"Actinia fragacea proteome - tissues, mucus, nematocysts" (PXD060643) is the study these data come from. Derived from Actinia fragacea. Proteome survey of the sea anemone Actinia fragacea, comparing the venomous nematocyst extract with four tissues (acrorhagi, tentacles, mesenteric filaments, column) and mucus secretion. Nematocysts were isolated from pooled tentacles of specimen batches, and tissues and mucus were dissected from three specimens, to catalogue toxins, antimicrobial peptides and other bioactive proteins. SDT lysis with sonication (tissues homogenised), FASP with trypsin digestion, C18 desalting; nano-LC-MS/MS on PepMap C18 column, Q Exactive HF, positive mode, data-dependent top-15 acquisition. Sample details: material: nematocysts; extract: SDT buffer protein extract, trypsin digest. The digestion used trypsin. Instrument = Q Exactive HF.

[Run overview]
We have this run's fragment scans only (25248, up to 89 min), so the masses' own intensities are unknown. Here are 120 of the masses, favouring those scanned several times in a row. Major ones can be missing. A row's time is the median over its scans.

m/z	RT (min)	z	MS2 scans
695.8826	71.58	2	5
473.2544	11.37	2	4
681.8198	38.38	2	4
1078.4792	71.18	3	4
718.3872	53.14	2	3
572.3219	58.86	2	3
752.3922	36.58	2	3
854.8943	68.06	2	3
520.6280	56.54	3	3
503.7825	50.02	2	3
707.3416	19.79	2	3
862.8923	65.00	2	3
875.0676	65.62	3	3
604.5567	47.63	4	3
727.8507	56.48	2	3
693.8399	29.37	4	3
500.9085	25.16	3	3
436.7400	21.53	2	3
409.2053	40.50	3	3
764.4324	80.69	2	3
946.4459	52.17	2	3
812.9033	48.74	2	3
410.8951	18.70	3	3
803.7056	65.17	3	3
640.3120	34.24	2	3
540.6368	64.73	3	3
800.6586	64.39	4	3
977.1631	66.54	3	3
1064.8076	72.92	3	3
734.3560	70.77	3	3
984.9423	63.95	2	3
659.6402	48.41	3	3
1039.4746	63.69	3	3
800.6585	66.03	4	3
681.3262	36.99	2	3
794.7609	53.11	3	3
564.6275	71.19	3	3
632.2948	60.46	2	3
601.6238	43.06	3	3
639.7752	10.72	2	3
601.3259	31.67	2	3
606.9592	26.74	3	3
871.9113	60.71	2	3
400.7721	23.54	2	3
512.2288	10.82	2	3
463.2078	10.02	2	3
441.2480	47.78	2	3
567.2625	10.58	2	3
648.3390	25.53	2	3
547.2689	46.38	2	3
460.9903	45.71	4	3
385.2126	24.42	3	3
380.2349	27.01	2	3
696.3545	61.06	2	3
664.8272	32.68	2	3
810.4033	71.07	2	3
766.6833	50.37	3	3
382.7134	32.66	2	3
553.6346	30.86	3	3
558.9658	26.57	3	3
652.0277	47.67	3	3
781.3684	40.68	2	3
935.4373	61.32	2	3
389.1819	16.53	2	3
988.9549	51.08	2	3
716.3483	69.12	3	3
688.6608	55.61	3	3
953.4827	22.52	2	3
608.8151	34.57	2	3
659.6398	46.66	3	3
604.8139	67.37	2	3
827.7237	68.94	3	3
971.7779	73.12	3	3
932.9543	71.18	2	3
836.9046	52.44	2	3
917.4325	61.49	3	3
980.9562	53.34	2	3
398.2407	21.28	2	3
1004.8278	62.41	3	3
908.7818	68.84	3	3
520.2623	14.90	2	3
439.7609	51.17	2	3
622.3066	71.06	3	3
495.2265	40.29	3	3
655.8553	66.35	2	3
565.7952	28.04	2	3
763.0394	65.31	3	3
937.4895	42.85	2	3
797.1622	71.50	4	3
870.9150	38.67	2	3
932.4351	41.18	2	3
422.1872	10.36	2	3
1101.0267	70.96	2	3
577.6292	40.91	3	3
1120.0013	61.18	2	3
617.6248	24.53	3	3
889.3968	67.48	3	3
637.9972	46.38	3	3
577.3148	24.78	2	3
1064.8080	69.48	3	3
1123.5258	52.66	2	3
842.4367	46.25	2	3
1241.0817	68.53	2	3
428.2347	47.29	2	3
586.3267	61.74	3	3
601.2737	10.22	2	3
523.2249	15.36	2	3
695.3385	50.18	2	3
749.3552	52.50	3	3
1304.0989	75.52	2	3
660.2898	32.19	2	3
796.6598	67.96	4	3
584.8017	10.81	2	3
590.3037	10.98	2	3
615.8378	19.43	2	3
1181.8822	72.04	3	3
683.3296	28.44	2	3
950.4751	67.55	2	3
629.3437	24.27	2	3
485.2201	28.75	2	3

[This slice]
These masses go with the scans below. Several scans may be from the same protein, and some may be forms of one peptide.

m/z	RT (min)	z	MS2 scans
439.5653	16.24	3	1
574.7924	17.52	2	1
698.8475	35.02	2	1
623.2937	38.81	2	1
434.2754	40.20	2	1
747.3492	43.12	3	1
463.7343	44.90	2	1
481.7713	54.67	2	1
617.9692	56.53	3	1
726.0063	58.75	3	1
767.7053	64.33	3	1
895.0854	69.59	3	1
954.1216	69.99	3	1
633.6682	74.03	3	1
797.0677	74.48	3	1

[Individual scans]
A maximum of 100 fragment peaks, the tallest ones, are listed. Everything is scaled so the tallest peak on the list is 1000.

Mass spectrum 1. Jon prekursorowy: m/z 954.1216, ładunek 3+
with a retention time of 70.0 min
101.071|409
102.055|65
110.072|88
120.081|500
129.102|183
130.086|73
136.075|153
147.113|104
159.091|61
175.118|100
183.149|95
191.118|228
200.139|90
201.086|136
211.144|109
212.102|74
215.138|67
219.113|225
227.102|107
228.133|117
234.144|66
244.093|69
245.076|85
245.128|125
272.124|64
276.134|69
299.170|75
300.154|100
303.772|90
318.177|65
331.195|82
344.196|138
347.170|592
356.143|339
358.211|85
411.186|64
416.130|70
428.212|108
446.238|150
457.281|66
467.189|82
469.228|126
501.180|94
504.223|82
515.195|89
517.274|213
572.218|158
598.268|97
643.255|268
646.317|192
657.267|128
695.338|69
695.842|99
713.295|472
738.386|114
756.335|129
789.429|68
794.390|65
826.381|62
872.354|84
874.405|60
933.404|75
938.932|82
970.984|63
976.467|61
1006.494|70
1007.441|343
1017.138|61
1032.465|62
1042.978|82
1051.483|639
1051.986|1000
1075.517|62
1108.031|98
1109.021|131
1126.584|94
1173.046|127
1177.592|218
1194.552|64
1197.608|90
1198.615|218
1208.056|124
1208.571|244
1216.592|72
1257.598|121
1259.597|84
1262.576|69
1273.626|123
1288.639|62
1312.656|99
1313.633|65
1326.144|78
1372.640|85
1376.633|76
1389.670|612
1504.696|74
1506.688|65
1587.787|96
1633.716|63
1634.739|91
ID: AFQVAEIPEEIEDPDGGVFVRDENGK, probability 90%
Marked peaks: 147.113 is y1 +K, 318.177 is y3 +NG, 1177.592 is y11, 1389.670 is y13 +PD, 695.338 is y13²⁺, 1504.696 is y14 +D, 1051.483 is y19²⁺, 1108.031 is y20²⁺ +I, 1208.056 is y22²⁺ +AE, 1257.598 is y23²⁺ +V, 219.113 is b2 +AF, 347.170 is b3 +Q, 446.238 is b4 +V, 517.274 is b5 +A, 646.317 is b6 +E, 129.102 is y1-H2O, 130.086 is y1-NH3, 1372.640 is y13-NH3, 1042.978 is y19-NH3²⁺, 191.118 is a2, 299.170 is QVA internal, 300.154 is VAE internal, 356.143 is PEE internal, 428.212 is QVAE internal, 469.228 is EIPE internal, 598.268 is PEEIE internal, 713.295 is PEEIED internal, 101.071 is immonium Q, 102.055 is immonium E, 120.081 is immonium F, 695.842 is y13²⁺ iso1, 1051.986 is y19²⁺ iso1

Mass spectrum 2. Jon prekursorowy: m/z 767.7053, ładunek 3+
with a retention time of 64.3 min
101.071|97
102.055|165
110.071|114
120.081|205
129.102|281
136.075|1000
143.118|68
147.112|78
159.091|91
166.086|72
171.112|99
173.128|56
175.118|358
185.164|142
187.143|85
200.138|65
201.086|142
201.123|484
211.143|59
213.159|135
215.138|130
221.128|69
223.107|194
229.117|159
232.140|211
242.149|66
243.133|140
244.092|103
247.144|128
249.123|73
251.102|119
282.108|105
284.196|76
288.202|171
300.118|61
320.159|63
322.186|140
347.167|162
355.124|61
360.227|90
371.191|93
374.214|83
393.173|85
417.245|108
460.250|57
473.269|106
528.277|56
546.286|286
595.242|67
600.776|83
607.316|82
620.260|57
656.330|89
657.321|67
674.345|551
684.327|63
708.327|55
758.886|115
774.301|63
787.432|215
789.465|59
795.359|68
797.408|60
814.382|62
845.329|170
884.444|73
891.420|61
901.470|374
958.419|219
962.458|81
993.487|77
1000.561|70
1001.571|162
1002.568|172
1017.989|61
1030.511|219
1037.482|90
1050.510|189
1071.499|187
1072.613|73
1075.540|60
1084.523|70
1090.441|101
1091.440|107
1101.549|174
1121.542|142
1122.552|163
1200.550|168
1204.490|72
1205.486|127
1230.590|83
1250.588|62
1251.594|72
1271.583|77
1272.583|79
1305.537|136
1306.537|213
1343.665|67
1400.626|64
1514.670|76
ID: YSDAEAHALLEAENLQEEIR, probability 99%
Marked peaks: 175.118 is y1 +R, 288.202 is y2 +I, 417.245 is y3 +E, 546.286 is y4 +E, 674.345 is y5 +Q, 787.432 is y6 +L, 901.470 is y7 +N, 1030.511 is y8 +E, 1101.549 is y9 +A, 1230.590 is y10 +E, 1343.665 is y11 +L, 251.102 is b2 +YS, 774.301 is b7, 958.419 is b9 +AL, 1071.499 is b10 +L, 1200.550 is b11 +E, 600.776 is b11²⁺, 1271.583 is b12 +A, 1400.626 is b13 +E, 1514.670 is b14 +N, 814.382 is b15²⁺ +L, 528.277 is y4-H2O, 656.330 is y5-H2O, 657.321 is y5-NH3, 884.444 is y7-NH3, 1084.523 is y9-NH3, 223.107 is a2, 201.086 is AE internal, 215.138 is LE-CO internal, 242.149 is LQ internal, 243.133 is LE internal, 244.092 is EN internal, 322.186 is HAL internal, 371.191 is LQE internal, 101.071 is immonium Q, 102.055 is immonium E, 110.071 is immonium H, 136.075 is immonium Y, 1272.583 is b12 iso1

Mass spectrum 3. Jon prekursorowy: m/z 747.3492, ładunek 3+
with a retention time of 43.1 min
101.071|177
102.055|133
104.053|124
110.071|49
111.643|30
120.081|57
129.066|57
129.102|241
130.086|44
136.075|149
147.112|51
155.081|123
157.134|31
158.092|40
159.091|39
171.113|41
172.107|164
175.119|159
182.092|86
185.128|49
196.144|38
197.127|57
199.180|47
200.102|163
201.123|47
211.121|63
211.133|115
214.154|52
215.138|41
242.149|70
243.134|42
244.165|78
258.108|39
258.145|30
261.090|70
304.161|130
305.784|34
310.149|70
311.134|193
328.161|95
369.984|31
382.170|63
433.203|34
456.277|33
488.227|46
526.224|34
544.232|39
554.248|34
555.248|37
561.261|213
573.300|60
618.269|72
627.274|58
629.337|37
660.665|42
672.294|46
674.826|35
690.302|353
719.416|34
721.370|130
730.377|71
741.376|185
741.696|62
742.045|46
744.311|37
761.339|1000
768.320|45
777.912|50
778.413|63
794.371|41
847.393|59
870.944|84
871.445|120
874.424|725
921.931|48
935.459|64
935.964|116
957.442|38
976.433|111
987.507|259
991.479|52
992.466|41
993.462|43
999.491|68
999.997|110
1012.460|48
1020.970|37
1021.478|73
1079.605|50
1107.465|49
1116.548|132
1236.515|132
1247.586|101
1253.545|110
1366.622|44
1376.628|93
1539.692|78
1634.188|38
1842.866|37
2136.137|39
ID: QAQASSKYEMEILAEQEER, probability 90%
Marked peaks: 175.119 is y1 +R, 304.161 is y2 +E, 433.203 is y3 +E, 561.261 is y4 +Q, 690.302 is y5 +E, 761.339 is y6 +A, 874.424 is y7 +L, 987.507 is y8 +I, 1116.548 is y9 +E, 1247.586 is y10 +M, 1376.628 is y11 +E, 1539.692 is y12 +Y, 1020.970 is y17²⁺, 200.102 is b2 +QA, 328.161 is b3 +Q, 993.462 is b9, 1253.545 is b11 +ME, 627.274 is b11²⁺, 1366.622 is b12 +I, 158.092 is y1-NH3, 544.232 is y4-NH3, 672.294 is y5-H2O, 744.311 is y6-NH3, 1012.460 is y17-NH3²⁺, 182.092 is b2-H2O, 310.149 is b3-H2O, 311.134 is b3-NH3, 382.170 is b4-NH3, 555.248 is b6-H2O, 847.393 is b8-NH3, 976.433 is b9-NH3, 488.227 is b9-H2O²⁺, 1107.465 is b10-NH3, 554.248 is b10-NH3²⁺, 1236.515 is b11-NH3, 618.269 is b11-H2O²⁺, 101.071 is a1, 172.107 is a2, 157.134 is LA-CO internal, 185.128 is LA internal, 215.138 is EI-CO internal, 243.134 is EI internal, 258.108 is EQ internal, 261.090 is EM internal, 102.055 is immonium E, 104.053 is immonium M, 136.075 is immonium Y, 1021.478 is y17²⁺ iso1

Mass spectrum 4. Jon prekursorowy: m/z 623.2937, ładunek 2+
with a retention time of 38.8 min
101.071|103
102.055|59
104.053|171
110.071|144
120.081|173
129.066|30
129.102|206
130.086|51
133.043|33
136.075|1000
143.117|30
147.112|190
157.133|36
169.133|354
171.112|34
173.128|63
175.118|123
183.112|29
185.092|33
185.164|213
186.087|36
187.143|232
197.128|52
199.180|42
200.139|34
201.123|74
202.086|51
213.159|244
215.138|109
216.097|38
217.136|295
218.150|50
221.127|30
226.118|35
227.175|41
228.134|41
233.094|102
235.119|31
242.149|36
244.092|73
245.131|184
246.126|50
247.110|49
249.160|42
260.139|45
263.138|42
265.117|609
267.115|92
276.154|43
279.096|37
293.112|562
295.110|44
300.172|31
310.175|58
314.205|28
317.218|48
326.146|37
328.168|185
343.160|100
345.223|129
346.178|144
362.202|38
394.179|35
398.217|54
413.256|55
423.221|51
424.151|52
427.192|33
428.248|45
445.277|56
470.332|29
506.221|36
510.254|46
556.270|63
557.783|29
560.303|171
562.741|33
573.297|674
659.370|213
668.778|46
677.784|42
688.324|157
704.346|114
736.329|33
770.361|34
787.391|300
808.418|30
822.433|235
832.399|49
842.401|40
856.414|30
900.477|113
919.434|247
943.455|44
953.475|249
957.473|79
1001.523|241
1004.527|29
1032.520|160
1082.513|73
ID: YEMYVDQVAK, probability 99%
Marked peaks: 147.112 is y1 +K, 218.150 is y2 +A, 317.218 is y3 +V, 445.277 is y4 +Q, 560.303 is y5 +D, 659.370 is y6 +V, 822.433 is y7 +Y, 953.475 is y8 +M, 1082.513 is y9 +E, 293.112 is b2 +YE, 424.151 is b3 +M, 129.102 is y1-H2O, 130.086 is y1-NH3, 200.139 is y2-H2O, 201.123 is y2-NH3, 428.248 is y4-NH3, 265.117 is a2, 343.160 is VDQ internal, 394.179 is MYV internal, 506.221 is YVDQ internal, 101.071 is immonium Q, 102.055 is immonium E, 104.053 is immonium M, 136.075 is immonium Y
Apparently also in the isolation window: LMTIVDPNNTK (2+), giving 245.131 is b2, 346.178 is b3, 362.202 is y3, 573.297 is y5, 688.324 is y6, 787.391 is y7, 900.477 is y8, 1001.523 is y9

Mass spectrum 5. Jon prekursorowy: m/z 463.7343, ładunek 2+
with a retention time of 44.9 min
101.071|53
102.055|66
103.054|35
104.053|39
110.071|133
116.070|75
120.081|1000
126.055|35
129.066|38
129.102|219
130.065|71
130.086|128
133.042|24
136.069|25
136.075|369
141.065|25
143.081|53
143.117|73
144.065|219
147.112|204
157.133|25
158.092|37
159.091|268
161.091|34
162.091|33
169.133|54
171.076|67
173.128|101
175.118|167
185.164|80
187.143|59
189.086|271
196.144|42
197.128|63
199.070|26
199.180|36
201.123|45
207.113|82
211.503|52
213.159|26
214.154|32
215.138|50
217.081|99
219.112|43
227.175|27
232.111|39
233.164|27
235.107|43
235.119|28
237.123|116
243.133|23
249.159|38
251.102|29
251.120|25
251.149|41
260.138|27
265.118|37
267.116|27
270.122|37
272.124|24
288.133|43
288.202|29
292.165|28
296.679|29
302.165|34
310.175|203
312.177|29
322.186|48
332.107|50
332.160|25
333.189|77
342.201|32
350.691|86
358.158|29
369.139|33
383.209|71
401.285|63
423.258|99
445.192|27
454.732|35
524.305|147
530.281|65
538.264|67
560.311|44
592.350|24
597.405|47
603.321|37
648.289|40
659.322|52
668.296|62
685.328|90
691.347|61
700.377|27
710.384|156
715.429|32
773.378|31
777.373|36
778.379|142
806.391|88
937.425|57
ID: DTWTLYK, probability 85%
Marked peaks: 147.112 is y1 +K, 310.175 is y2 +Y, 423.258 is y3 +L, 524.305 is y4 +T, 710.384 is y5 +W, 217.081 is b2 +DT, 129.102 is y1-H2O, 130.086 is y1-NH3, 292.165 is y2-H2O, 199.070 is b2-H2O, 189.086 is a2, 454.732 is prec-H2O²⁺, 136.075 is immonium Y, 159.091 is immonium W

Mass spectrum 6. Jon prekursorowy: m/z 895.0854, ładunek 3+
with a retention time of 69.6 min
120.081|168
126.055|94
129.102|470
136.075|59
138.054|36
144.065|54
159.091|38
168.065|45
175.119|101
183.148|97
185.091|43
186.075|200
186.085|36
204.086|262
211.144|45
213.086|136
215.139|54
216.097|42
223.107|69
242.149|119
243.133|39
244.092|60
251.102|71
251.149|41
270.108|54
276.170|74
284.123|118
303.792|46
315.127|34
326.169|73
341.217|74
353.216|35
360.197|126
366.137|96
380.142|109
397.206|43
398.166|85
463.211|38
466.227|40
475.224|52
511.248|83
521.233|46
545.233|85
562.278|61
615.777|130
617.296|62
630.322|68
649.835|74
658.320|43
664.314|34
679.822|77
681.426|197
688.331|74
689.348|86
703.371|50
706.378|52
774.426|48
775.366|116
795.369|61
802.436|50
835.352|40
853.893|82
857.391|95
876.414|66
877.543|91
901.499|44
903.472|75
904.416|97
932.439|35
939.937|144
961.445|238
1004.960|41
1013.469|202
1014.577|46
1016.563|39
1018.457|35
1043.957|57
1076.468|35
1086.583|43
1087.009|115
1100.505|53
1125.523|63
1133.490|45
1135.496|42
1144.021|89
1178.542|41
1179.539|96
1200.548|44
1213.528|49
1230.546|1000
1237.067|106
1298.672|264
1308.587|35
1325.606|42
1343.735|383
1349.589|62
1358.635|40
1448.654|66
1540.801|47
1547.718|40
ID: LPDANFFATSNFKPGDWSAAADNAR, probability 99%
Marked peaks: 175.119 is y1 +R, 360.197 is y3 +NA, 475.224 is y4 +D, 617.296 is y6 +AA, 688.331 is y7 +A, 775.366 is y8 +S, 961.445 is y9 +W, 1076.468 is y10 +D, 1133.490 is y11 +G, 1230.546 is y12 +P, 615.777 is y12²⁺, 1358.635 is y13 +K, 679.822 is y13²⁺, 853.893 is y16²⁺ +SNF, 904.416 is y17²⁺ +T, 939.937 is y18²⁺ +A, 1013.469 is y19²⁺ +F, 1087.009 is y20²⁺ +F, 1144.021 is y21²⁺ +N, 1179.539 is y22²⁺ +A, 1237.067 is y23²⁺ +D, 857.391 is y24³⁺ +P, 211.144 is b2 +LP, 326.169 is b3 +D, 397.206 is b4 +A, 511.248 is b5 +N, 658.320 is b6 +F, 876.414 is b8 +FA, 1178.542 is b11 +TSN, 1325.606 is b12 +F, 1213.528 is y12-NH3, 1004.960 is y19-NH3²⁺, 1308.587 is b12-NH3, 183.148 is a2, 630.322 is a6, 185.091 is PD-CO internal, 186.085 is AN internal, 213.086 is PD internal, 270.108 is PGD internal, 276.170 is FK internal, 284.123 is PDA internal, 398.166 is PDAN internal, 545.233 is PDANF internal, 120.081 is immonium F, 159.091 is immonium W

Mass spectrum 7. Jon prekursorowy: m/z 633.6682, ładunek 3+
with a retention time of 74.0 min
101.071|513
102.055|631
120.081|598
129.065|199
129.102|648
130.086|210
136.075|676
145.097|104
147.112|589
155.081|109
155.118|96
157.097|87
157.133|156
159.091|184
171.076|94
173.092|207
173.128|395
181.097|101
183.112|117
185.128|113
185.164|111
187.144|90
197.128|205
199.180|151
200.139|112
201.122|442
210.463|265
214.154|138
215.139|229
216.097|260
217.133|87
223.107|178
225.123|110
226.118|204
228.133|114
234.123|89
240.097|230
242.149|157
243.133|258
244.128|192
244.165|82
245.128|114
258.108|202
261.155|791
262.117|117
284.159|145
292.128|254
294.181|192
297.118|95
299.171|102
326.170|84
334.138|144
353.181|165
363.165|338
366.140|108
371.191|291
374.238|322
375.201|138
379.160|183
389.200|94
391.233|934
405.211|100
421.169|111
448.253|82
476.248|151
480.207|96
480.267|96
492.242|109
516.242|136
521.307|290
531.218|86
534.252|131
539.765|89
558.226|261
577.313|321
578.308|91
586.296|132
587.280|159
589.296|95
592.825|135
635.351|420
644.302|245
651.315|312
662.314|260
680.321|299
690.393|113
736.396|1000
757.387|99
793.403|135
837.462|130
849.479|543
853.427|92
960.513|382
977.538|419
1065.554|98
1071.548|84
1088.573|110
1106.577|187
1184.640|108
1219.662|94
ID: LSTSYQLEQLTNFINK, probability 99%
Marked peaks: 147.112 is y1 +K, 261.155 is y2 +N, 374.238 is y3 +I, 521.307 is y4 +F, 635.351 is y5 +N, 736.396 is y6 +T, 849.479 is y7 +L, 977.538 is y8 +Q, 1106.577 is y9 +E, 1219.662 is y10 +L, 201.122 is b2 +LS, 389.200 is b4 +TS, 680.321 is b6 +YQ, 793.403 is b7 +L, 129.102 is y1-H2O, 130.086 is y1-NH3, 244.128 is y2-NH3, 960.513 is y8-NH3, 480.267 is y8-H2O²⁺, 1088.573 is y9-H2O, 183.112 is b2-H2O, 284.159 is b3-H2O, 371.191 is b4-H2O, 534.252 is b5-H2O, 662.314 is b6-H2O, 173.128 is a2, 187.144 is LT-CO internal, 197.128 is LT-H2O internal, 200.139 is IN-CO internal, 214.154 is QL-CO internal, 215.139 is LT internal, 216.097 is TN internal, 225.123 is LE-H2O internal, 228.133 is IN internal, 234.123 is NF-CO internal, 240.097 is EQ-H2O internal, 242.149 is QL internal, 243.133 is LE internal, 258.108 is EQ internal, 262.117 is NF internal, 292.128 is YQ internal, 363.165 is TNF internal, 375.201 is NFI internal, 379.160 is SYQ internal, 405.211 is YQL internal, 476.248 is LTNF internal, 480.207 is TSYQ internal, 492.242 is SYQL internal, 101.071 is immonium Q, 102.055 is immonium E, 120.081 is immonium F, 136.075 is immonium Y

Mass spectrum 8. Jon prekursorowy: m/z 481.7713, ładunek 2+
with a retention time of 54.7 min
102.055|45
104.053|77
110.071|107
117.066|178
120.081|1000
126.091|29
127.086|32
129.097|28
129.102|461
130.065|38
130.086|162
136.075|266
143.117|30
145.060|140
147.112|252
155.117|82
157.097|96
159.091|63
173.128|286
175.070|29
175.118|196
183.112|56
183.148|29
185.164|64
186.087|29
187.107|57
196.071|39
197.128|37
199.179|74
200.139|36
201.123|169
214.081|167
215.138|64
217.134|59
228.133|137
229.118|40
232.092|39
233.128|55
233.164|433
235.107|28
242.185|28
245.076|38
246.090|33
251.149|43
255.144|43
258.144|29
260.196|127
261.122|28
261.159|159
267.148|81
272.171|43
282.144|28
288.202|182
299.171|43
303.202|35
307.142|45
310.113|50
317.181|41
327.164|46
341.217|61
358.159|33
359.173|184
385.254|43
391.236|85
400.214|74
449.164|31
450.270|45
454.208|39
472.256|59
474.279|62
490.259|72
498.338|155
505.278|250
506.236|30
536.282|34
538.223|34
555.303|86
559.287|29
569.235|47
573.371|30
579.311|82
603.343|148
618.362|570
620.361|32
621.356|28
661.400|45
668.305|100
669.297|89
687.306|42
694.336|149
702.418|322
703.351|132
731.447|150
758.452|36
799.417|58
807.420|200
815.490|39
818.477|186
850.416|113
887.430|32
ID: GSSLLNMLK, probability 99%
Marked peaks: 147.112 is y1 +K, 260.196 is y2 +L, 391.236 is y3 +M, 505.278 is y4 +N, 618.362 is y5 +L, 731.447 is y6 +L, 818.477 is y7 +S, 145.060 is b2 +GS, 232.092 is b3 +S, 129.102 is y1-H2O, 130.086 is y1-NH3, 242.185 is y2-H2O, 214.081 is b3-H2O, 327.164 is b4-H2O, 117.066 is a2, 341.217 is LLN internal, 359.173 is LNM internal, 472.256 is LLNM internal, 104.053 is immonium M
Apparently also in the isolation window: DGHLTYPYLLPR (3+), giving 175.118 is y1, 272.171 is y2, 310.113 is b3, 385.254 is y3, 498.338 is y4, 661.400 is y5, 687.306 is b6, 758.452 is y6

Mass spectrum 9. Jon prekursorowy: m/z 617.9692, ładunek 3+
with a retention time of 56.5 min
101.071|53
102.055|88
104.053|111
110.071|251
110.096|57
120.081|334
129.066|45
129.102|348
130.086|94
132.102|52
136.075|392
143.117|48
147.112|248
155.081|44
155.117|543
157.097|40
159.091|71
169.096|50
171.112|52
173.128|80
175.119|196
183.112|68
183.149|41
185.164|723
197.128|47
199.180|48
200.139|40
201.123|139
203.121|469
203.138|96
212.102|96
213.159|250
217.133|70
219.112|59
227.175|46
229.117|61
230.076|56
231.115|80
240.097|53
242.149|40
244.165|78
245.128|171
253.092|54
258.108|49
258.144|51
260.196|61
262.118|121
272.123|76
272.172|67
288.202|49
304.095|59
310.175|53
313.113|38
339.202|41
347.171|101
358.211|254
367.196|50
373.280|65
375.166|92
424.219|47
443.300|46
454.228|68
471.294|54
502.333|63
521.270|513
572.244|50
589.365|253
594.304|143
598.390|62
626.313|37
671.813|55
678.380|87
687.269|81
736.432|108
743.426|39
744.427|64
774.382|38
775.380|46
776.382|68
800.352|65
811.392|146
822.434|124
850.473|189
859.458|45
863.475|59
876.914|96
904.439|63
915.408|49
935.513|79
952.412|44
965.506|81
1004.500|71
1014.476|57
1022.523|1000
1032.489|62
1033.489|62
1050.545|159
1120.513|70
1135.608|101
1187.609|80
ID: VMGDVYHDLSTLPGGYK, probability 99%
Marked peaks: 147.112 is y1 +K, 310.175 is y2 +Y, 367.196 is y3 +G, 424.219 is y4 +G, 521.270 is y5 +P, 822.434 is y8 +STL, 935.513 is y9 +L, 1050.545 is y10 +D, 1187.609 is y11 +H, 594.304 is y11²⁺, 811.392 is y15²⁺, 876.914 is y16²⁺ +M, 231.115 is b2 +VM, 129.102 is y1-H2O, 130.086 is y1-NH3, 203.121 is a2, 212.102 is PGG internal, 272.123 is GDV internal, 304.095 is MGD internal, 375.166 is PGGY internal, 104.053 is immonium M, 110.071 is immonium H, 136.075 is immonium Y

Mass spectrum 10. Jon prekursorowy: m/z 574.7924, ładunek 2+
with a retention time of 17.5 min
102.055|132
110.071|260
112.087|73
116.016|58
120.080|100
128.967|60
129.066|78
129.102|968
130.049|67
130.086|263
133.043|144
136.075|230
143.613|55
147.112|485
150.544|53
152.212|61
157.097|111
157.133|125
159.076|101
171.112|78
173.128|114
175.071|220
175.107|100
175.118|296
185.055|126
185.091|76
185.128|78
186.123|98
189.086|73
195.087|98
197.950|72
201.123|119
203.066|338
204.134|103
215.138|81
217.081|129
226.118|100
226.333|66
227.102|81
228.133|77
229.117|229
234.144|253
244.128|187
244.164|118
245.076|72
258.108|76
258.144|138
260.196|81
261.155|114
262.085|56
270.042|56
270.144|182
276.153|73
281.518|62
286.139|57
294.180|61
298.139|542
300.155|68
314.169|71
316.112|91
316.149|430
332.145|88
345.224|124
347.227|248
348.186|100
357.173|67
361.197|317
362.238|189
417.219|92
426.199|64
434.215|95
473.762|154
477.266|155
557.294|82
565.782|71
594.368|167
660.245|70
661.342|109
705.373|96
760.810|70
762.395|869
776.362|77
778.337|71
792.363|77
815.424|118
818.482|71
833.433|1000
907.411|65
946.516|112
ID: DSLAGEVDKSK, probability 99%
Marked peaks: 147.112 is y1 +K, 234.144 is y2 +S, 362.238 is y3 +K, 477.266 is y4 +D, 705.373 is y6 +EV, 762.395 is y7 +G, 833.433 is y8 +A, 417.219 is y8²⁺, 946.516 is y9 +L, 473.762 is y9²⁺, 203.066 is b2 +DS, 316.149 is b3 +L, 129.102 is y1-H2O, 130.086 is y1-NH3, 815.424 is y8-H2O, 185.055 is b2-H2O, 298.139 is b3-H2O, 426.199 is b5-H2O, 175.071 is a2, 565.782 is prec-H2O²⁺, 129.066 is AG internal, 157.133 is LA-CO internal, 173.128 is SL-CO internal, 185.128 is LA internal, 201.123 is SL internal, 229.117 is EV internal, 244.128 is DK internal, 258.108 is AGE internal, 286.139 is GEV internal, 357.173 is AGEV internal, 102.055 is immonium E

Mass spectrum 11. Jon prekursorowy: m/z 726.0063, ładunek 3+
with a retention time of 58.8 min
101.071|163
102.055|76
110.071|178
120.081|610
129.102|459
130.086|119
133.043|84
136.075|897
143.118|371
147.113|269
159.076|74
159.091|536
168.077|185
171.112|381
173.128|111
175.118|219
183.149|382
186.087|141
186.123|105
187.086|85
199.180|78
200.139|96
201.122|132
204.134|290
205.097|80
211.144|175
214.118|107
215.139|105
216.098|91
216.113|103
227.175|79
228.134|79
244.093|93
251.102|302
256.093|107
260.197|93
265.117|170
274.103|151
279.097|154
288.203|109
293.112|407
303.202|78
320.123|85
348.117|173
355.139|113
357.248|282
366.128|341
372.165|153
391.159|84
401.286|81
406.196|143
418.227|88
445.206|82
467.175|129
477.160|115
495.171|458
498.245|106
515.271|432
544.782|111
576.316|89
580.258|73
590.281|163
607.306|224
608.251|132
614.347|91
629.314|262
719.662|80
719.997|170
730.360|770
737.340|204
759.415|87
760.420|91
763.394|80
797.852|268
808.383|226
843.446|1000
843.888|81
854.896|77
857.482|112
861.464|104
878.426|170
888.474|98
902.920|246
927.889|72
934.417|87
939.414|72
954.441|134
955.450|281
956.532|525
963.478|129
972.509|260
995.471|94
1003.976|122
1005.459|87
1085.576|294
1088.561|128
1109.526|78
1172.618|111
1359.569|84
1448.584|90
ID: QGWPITYDDHSFDEQPLK, probability 90%
Marked peaks: 147.113 is y1 +K, 260.197 is y2 +L, 357.248 is y3 +P, 614.347 is y5 +EQ, 963.478 is y8 +SFD, 797.852 is y13²⁺, 902.920 is y15²⁺ +PI, 186.087 is b2 +QG, 372.165 is b3 +W, 129.102 is y1-H2O, 130.086 is y1-NH3, 168.077 is b2-H2O, 355.139 is b3-NH3, 101.071 is a1, 719.997 is prec-H2O³⁺, 495.171 is TYDD internal, 590.281 is PITYD internal, 102.055 is immonium E, 110.071 is immonium H, 120.081 is immonium F, 136.075 is immonium Y, 159.091 is immonium W

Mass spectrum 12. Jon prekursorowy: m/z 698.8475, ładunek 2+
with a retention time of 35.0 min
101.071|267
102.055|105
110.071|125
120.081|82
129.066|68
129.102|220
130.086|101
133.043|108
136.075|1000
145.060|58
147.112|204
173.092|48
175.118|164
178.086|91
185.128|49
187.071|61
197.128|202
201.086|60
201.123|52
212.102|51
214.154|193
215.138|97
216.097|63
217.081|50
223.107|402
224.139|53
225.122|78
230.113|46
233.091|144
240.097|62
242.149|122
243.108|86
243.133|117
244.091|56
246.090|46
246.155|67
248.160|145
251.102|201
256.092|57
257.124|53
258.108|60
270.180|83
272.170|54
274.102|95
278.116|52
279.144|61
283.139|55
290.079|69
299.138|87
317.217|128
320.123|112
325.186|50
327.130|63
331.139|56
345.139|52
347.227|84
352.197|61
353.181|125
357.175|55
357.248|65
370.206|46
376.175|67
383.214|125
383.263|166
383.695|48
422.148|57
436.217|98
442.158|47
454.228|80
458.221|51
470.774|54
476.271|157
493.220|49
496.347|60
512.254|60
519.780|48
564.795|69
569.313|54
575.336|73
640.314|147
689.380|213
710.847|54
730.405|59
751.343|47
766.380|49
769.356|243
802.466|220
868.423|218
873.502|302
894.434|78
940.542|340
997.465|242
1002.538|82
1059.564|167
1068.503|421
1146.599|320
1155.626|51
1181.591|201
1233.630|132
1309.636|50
ID: YSSGEALNVEVTK, probability 90%
Marked peaks: 147.112 is y1 +K, 248.160 is y2 +T, 347.227 is y3 +V, 476.271 is y4 +E, 575.336 is y5 +V, 689.380 is y6 +N, 802.466 is y7 +L, 873.502 is y8 +A, 1002.538 is y9 +E, 1059.564 is y10 +G, 1146.599 is y11 +S, 1233.630 is y12 +S, 251.102 is b2 +YS, 129.102 is y1-H2O, 130.086 is y1-NH3, 564.795 is y11-H2O²⁺, 233.091 is b2-H2O, 320.123 is b3-H2O, 223.107 is a2, 240.097 is GEA-H2O internal, 256.092 is SGE-H2O internal, 258.108 is GEA internal, 274.102 is SGE internal, 345.139 is SGEA internal, 102.055 is immonium E, 136.075 is immonium Y
Apparently also in the isolation window: QLQTANQQLAEVEQEHAR (3+), giving 175.118 is y1, 242.149 is b2, 246.155 is y2, 370.206 is b3, 383.214 is y3, 512.254 is y4, 640.314 is y5, 769.356 is y6, 868.423 is y7, 997.465 is y8, 1068.503 is y9, 1181.591 is y10

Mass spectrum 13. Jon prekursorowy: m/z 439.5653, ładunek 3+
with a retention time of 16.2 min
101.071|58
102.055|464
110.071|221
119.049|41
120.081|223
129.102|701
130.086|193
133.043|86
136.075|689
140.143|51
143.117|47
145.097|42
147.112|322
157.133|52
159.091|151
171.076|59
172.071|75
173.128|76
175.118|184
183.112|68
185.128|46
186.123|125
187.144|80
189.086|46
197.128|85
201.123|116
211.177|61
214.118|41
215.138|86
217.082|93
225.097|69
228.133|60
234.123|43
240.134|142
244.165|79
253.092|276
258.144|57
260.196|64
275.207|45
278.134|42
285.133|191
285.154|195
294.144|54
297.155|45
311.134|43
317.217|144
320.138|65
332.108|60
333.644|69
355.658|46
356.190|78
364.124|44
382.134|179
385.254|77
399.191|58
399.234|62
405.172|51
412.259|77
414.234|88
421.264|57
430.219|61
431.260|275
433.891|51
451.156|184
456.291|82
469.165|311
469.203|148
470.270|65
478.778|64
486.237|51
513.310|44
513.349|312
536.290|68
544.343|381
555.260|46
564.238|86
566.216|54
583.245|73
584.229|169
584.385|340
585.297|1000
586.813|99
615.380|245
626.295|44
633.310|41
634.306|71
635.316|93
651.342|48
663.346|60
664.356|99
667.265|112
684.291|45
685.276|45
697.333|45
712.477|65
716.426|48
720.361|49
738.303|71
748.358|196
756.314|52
ID: QGKGDDTALNGIK, probability 99%
Marked peaks: 147.112 is y1 +K, 260.196 is y2 +I, 317.217 is y3 +G, 431.260 is y4 +N, 544.343 is y5 +L, 615.380 is y6 +A, 716.426 is y7 +T, 129.102 is y1-H2O, 130.086 is y1-NH3, 414.234 is y4-NH3, 297.155 is b3-NH3, 469.203 is b5-NH3, 583.245 is b6-H2O, 584.229 is b6-NH3, 684.291 is b7-H2O, 685.276 is b7-NH3, 756.314 is b8-NH3, 101.071 is a1, 433.891 is prec-NH3³⁺
Apparently also in the isolation window: DHESITDDEKAPLRK (4+), giving 253.092 is b2, 382.134 is b3, 469.165 is b4, 513.349 is y4, 584.385 is y5, 712.477 is y6

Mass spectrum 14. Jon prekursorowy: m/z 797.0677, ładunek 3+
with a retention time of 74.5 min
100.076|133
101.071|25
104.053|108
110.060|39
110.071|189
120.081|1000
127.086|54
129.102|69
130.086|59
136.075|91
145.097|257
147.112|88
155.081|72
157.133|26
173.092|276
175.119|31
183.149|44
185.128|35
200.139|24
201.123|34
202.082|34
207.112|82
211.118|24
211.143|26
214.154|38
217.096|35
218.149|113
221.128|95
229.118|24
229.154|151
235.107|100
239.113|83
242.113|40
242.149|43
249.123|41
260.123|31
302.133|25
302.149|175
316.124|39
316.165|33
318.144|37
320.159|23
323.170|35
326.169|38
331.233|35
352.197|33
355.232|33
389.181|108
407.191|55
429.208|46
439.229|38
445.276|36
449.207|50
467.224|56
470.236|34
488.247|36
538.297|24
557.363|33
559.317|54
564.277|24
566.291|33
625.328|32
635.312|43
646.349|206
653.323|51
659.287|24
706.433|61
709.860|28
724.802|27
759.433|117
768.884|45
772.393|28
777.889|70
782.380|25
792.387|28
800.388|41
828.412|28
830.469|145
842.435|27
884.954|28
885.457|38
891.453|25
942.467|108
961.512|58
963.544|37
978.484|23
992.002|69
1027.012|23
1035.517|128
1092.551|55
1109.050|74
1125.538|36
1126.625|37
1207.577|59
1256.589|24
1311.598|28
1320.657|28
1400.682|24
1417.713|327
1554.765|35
ID: ATFSVDITHPIDMMALSNNIAK, probability 99%
Marked peaks: 147.112 is y1 +K, 218.149 is y2 +A, 331.233 is y3 +I, 445.276 is y4 +N, 559.317 is y5 +N, 646.349 is y6 +S, 759.433 is y7 +L, 830.469 is y8 +A, 961.512 is y9 +M, 1092.551 is y10 +M, 1207.577 is y11 +D, 1320.657 is y12 +I, 1417.713 is y13 +P, 1554.765 is y14 +H, 777.889 is y14²⁺, 828.412 is y15²⁺ +T, 884.954 is y16²⁺ +I, 942.467 is y17²⁺ +D, 992.002 is y18²⁺ +V, 1035.517 is y19²⁺ +S, 1109.050 is y20²⁺ +F, 173.092 is b2 +AT, 320.159 is b3 +F, 407.191 is b4 +S, 129.102 is y1-H2O, 130.086 is y1-NH3, 200.139 is y2-H2O, 201.123 is y2-NH3, 1400.682 is y13-NH3, 768.884 is y14-H2O²⁺, 1027.012 is y19-NH3²⁺, 155.081 is b2-H2O, 302.149 is b3-H2O, 389.181 is b4-H2O, 488.247 is b5-H2O, 145.097 is a2, 157.133 is AL-CO internal, 183.149 is PI-CO internal, 185.128 is AL internal, 202.082 is SN internal, 207.112 is FS-CO internal, 211.118 is TH-CO internal, 211.143 is PI internal, 217.096 is FS-H2O internal, 221.128 is TF-CO internal, 229.118 is DI internal, 235.107 is FS internal, 239.113 is TH internal, 249.123 is TF internal, 302.133 is SVD internal, 316.124 is SNN internal, 326.169 is PID internal, 352.197 is ITH internal, 429.208 is LSNN internal, 467.224 is DITH internal, 659.287 is PIDMMA internal, 104.053 is immonium M, 110.071 is immonium H, 120.081 is immonium F, 885.457 is y16²⁺ iso1

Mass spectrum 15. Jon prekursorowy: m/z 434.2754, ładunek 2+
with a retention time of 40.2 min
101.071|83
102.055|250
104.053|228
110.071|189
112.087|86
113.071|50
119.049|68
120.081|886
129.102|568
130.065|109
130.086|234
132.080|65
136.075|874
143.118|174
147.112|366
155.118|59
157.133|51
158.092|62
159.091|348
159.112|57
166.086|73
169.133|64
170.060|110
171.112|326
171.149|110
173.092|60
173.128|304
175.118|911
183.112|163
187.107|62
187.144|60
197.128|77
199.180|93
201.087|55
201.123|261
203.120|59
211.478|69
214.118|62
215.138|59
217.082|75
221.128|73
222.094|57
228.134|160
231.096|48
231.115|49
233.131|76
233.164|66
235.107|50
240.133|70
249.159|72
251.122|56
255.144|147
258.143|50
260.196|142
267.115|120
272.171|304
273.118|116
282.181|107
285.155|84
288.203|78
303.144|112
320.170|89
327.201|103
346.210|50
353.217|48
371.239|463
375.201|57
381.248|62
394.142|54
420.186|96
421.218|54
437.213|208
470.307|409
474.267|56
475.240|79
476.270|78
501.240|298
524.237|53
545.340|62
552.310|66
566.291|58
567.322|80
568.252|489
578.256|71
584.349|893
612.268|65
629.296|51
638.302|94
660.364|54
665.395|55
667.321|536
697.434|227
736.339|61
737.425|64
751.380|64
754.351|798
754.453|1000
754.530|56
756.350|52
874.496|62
ID: IGLNVVPR, probability 99%
Marked peaks: 175.118 is y1 +R, 272.171 is y2 +P, 371.239 is y3 +V, 470.307 is y4 +V, 584.349 is y5 +N, 697.434 is y6 +L, 754.453 is y7 +G, 171.112 is b2 +IG, 158.092 is y1-NH3, 255.144 is y2-NH3, 567.322 is y5-NH3, 737.425 is y7-NH3, 143.118 is a2, 285.155 is GLN internal, 327.201 is LNV internal, 112.087 is immonium R-NH3

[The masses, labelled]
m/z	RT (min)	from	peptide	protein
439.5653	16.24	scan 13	QGKGDDTALNGIK	Vitelline membrane outer layer protein 1-like isoform X1 (A0A6P8HHY5)
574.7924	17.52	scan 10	DSLAGEVDKSK	Switch-associated protein 70-like (A0A6P8IQN5)
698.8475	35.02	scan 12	YSSGEALNVEVTK	Trichohyalin-like isoform X1 (A0A6P8I0M1)
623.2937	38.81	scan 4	YEMYVDQVAK	PH domain-containing protein DDB_G0267786-like (A0A6P8IC33)
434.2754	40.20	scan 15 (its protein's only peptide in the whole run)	IGLNVVPR	Phosphatidylinositol 4-kinase type 2 (A0A6P8I3N1) (rests on one peptide)
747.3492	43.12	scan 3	QAQASSKYEMEILAEQEER	EF-hand domain-containing protein D2-like (A0A6P8HVH6)
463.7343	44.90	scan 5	DTWTLYK	glutamyl aminopeptidase (A0A6P8I8R5)
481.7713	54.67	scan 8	GSSLLNMLK	glutamyl aminopeptidase (A0A6P8I8R5)
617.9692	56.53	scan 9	VMGDVYHDLSTLPGGYK	PH domain-containing protein DDB_G0267786-like (A0A6P8IC33)
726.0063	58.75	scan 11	QGWPITYDDHSFDEQPLK	Alpha-mannosidase (A0A6P8I7D4)
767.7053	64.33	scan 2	YSDAEAHALLEAENLQEEIR	Switch-associated protein 70-like (A0A6P8IQN5)
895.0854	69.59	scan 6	LPDANFFATSNFKPGDWSAAADNAR	Metalloendopeptidase (A0A6P8IRY5)
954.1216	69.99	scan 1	AFQVAEIPEEIEDPDGGVFVRDENGK	Protein LONG AFTER FAR-RED 3-like (A0A6P8I8H4)
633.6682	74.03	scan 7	LSTSYQLEQLTNFINK	glutamyl aminopeptidase (A0A6P8I8R5)
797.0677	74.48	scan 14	ATFSVDITHPIDMMALSNNIAK	glutamyl aminopeptidase (A0A6P8I8R5)

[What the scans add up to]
- Scans 2 and 10: 2 peptides of Switch-associated protein 70-like (LOC116303334, A0A6P8IQN5, Actinia tenebrosa). These scans cover residues 38-48 and 371-390 of its 848 residues.
- Scans 4 and 9: 2 peptides of PH domain-containing protein DDB_G0267786-like (LOC116298227, A0A6P8IC33, Actinia tenebrosa). These scans cover residues 251-267 and 551-560 of its 621 residues.
- Scans 5, 7, 8 and 14: 4 peptides of glutamyl aminopeptidase (LOC116299877, A0A6P8I8R5, Actinia tenebrosa). These scans cover residues 271-292, 510-518, 858-864 and 930-945 of its 1005 residues.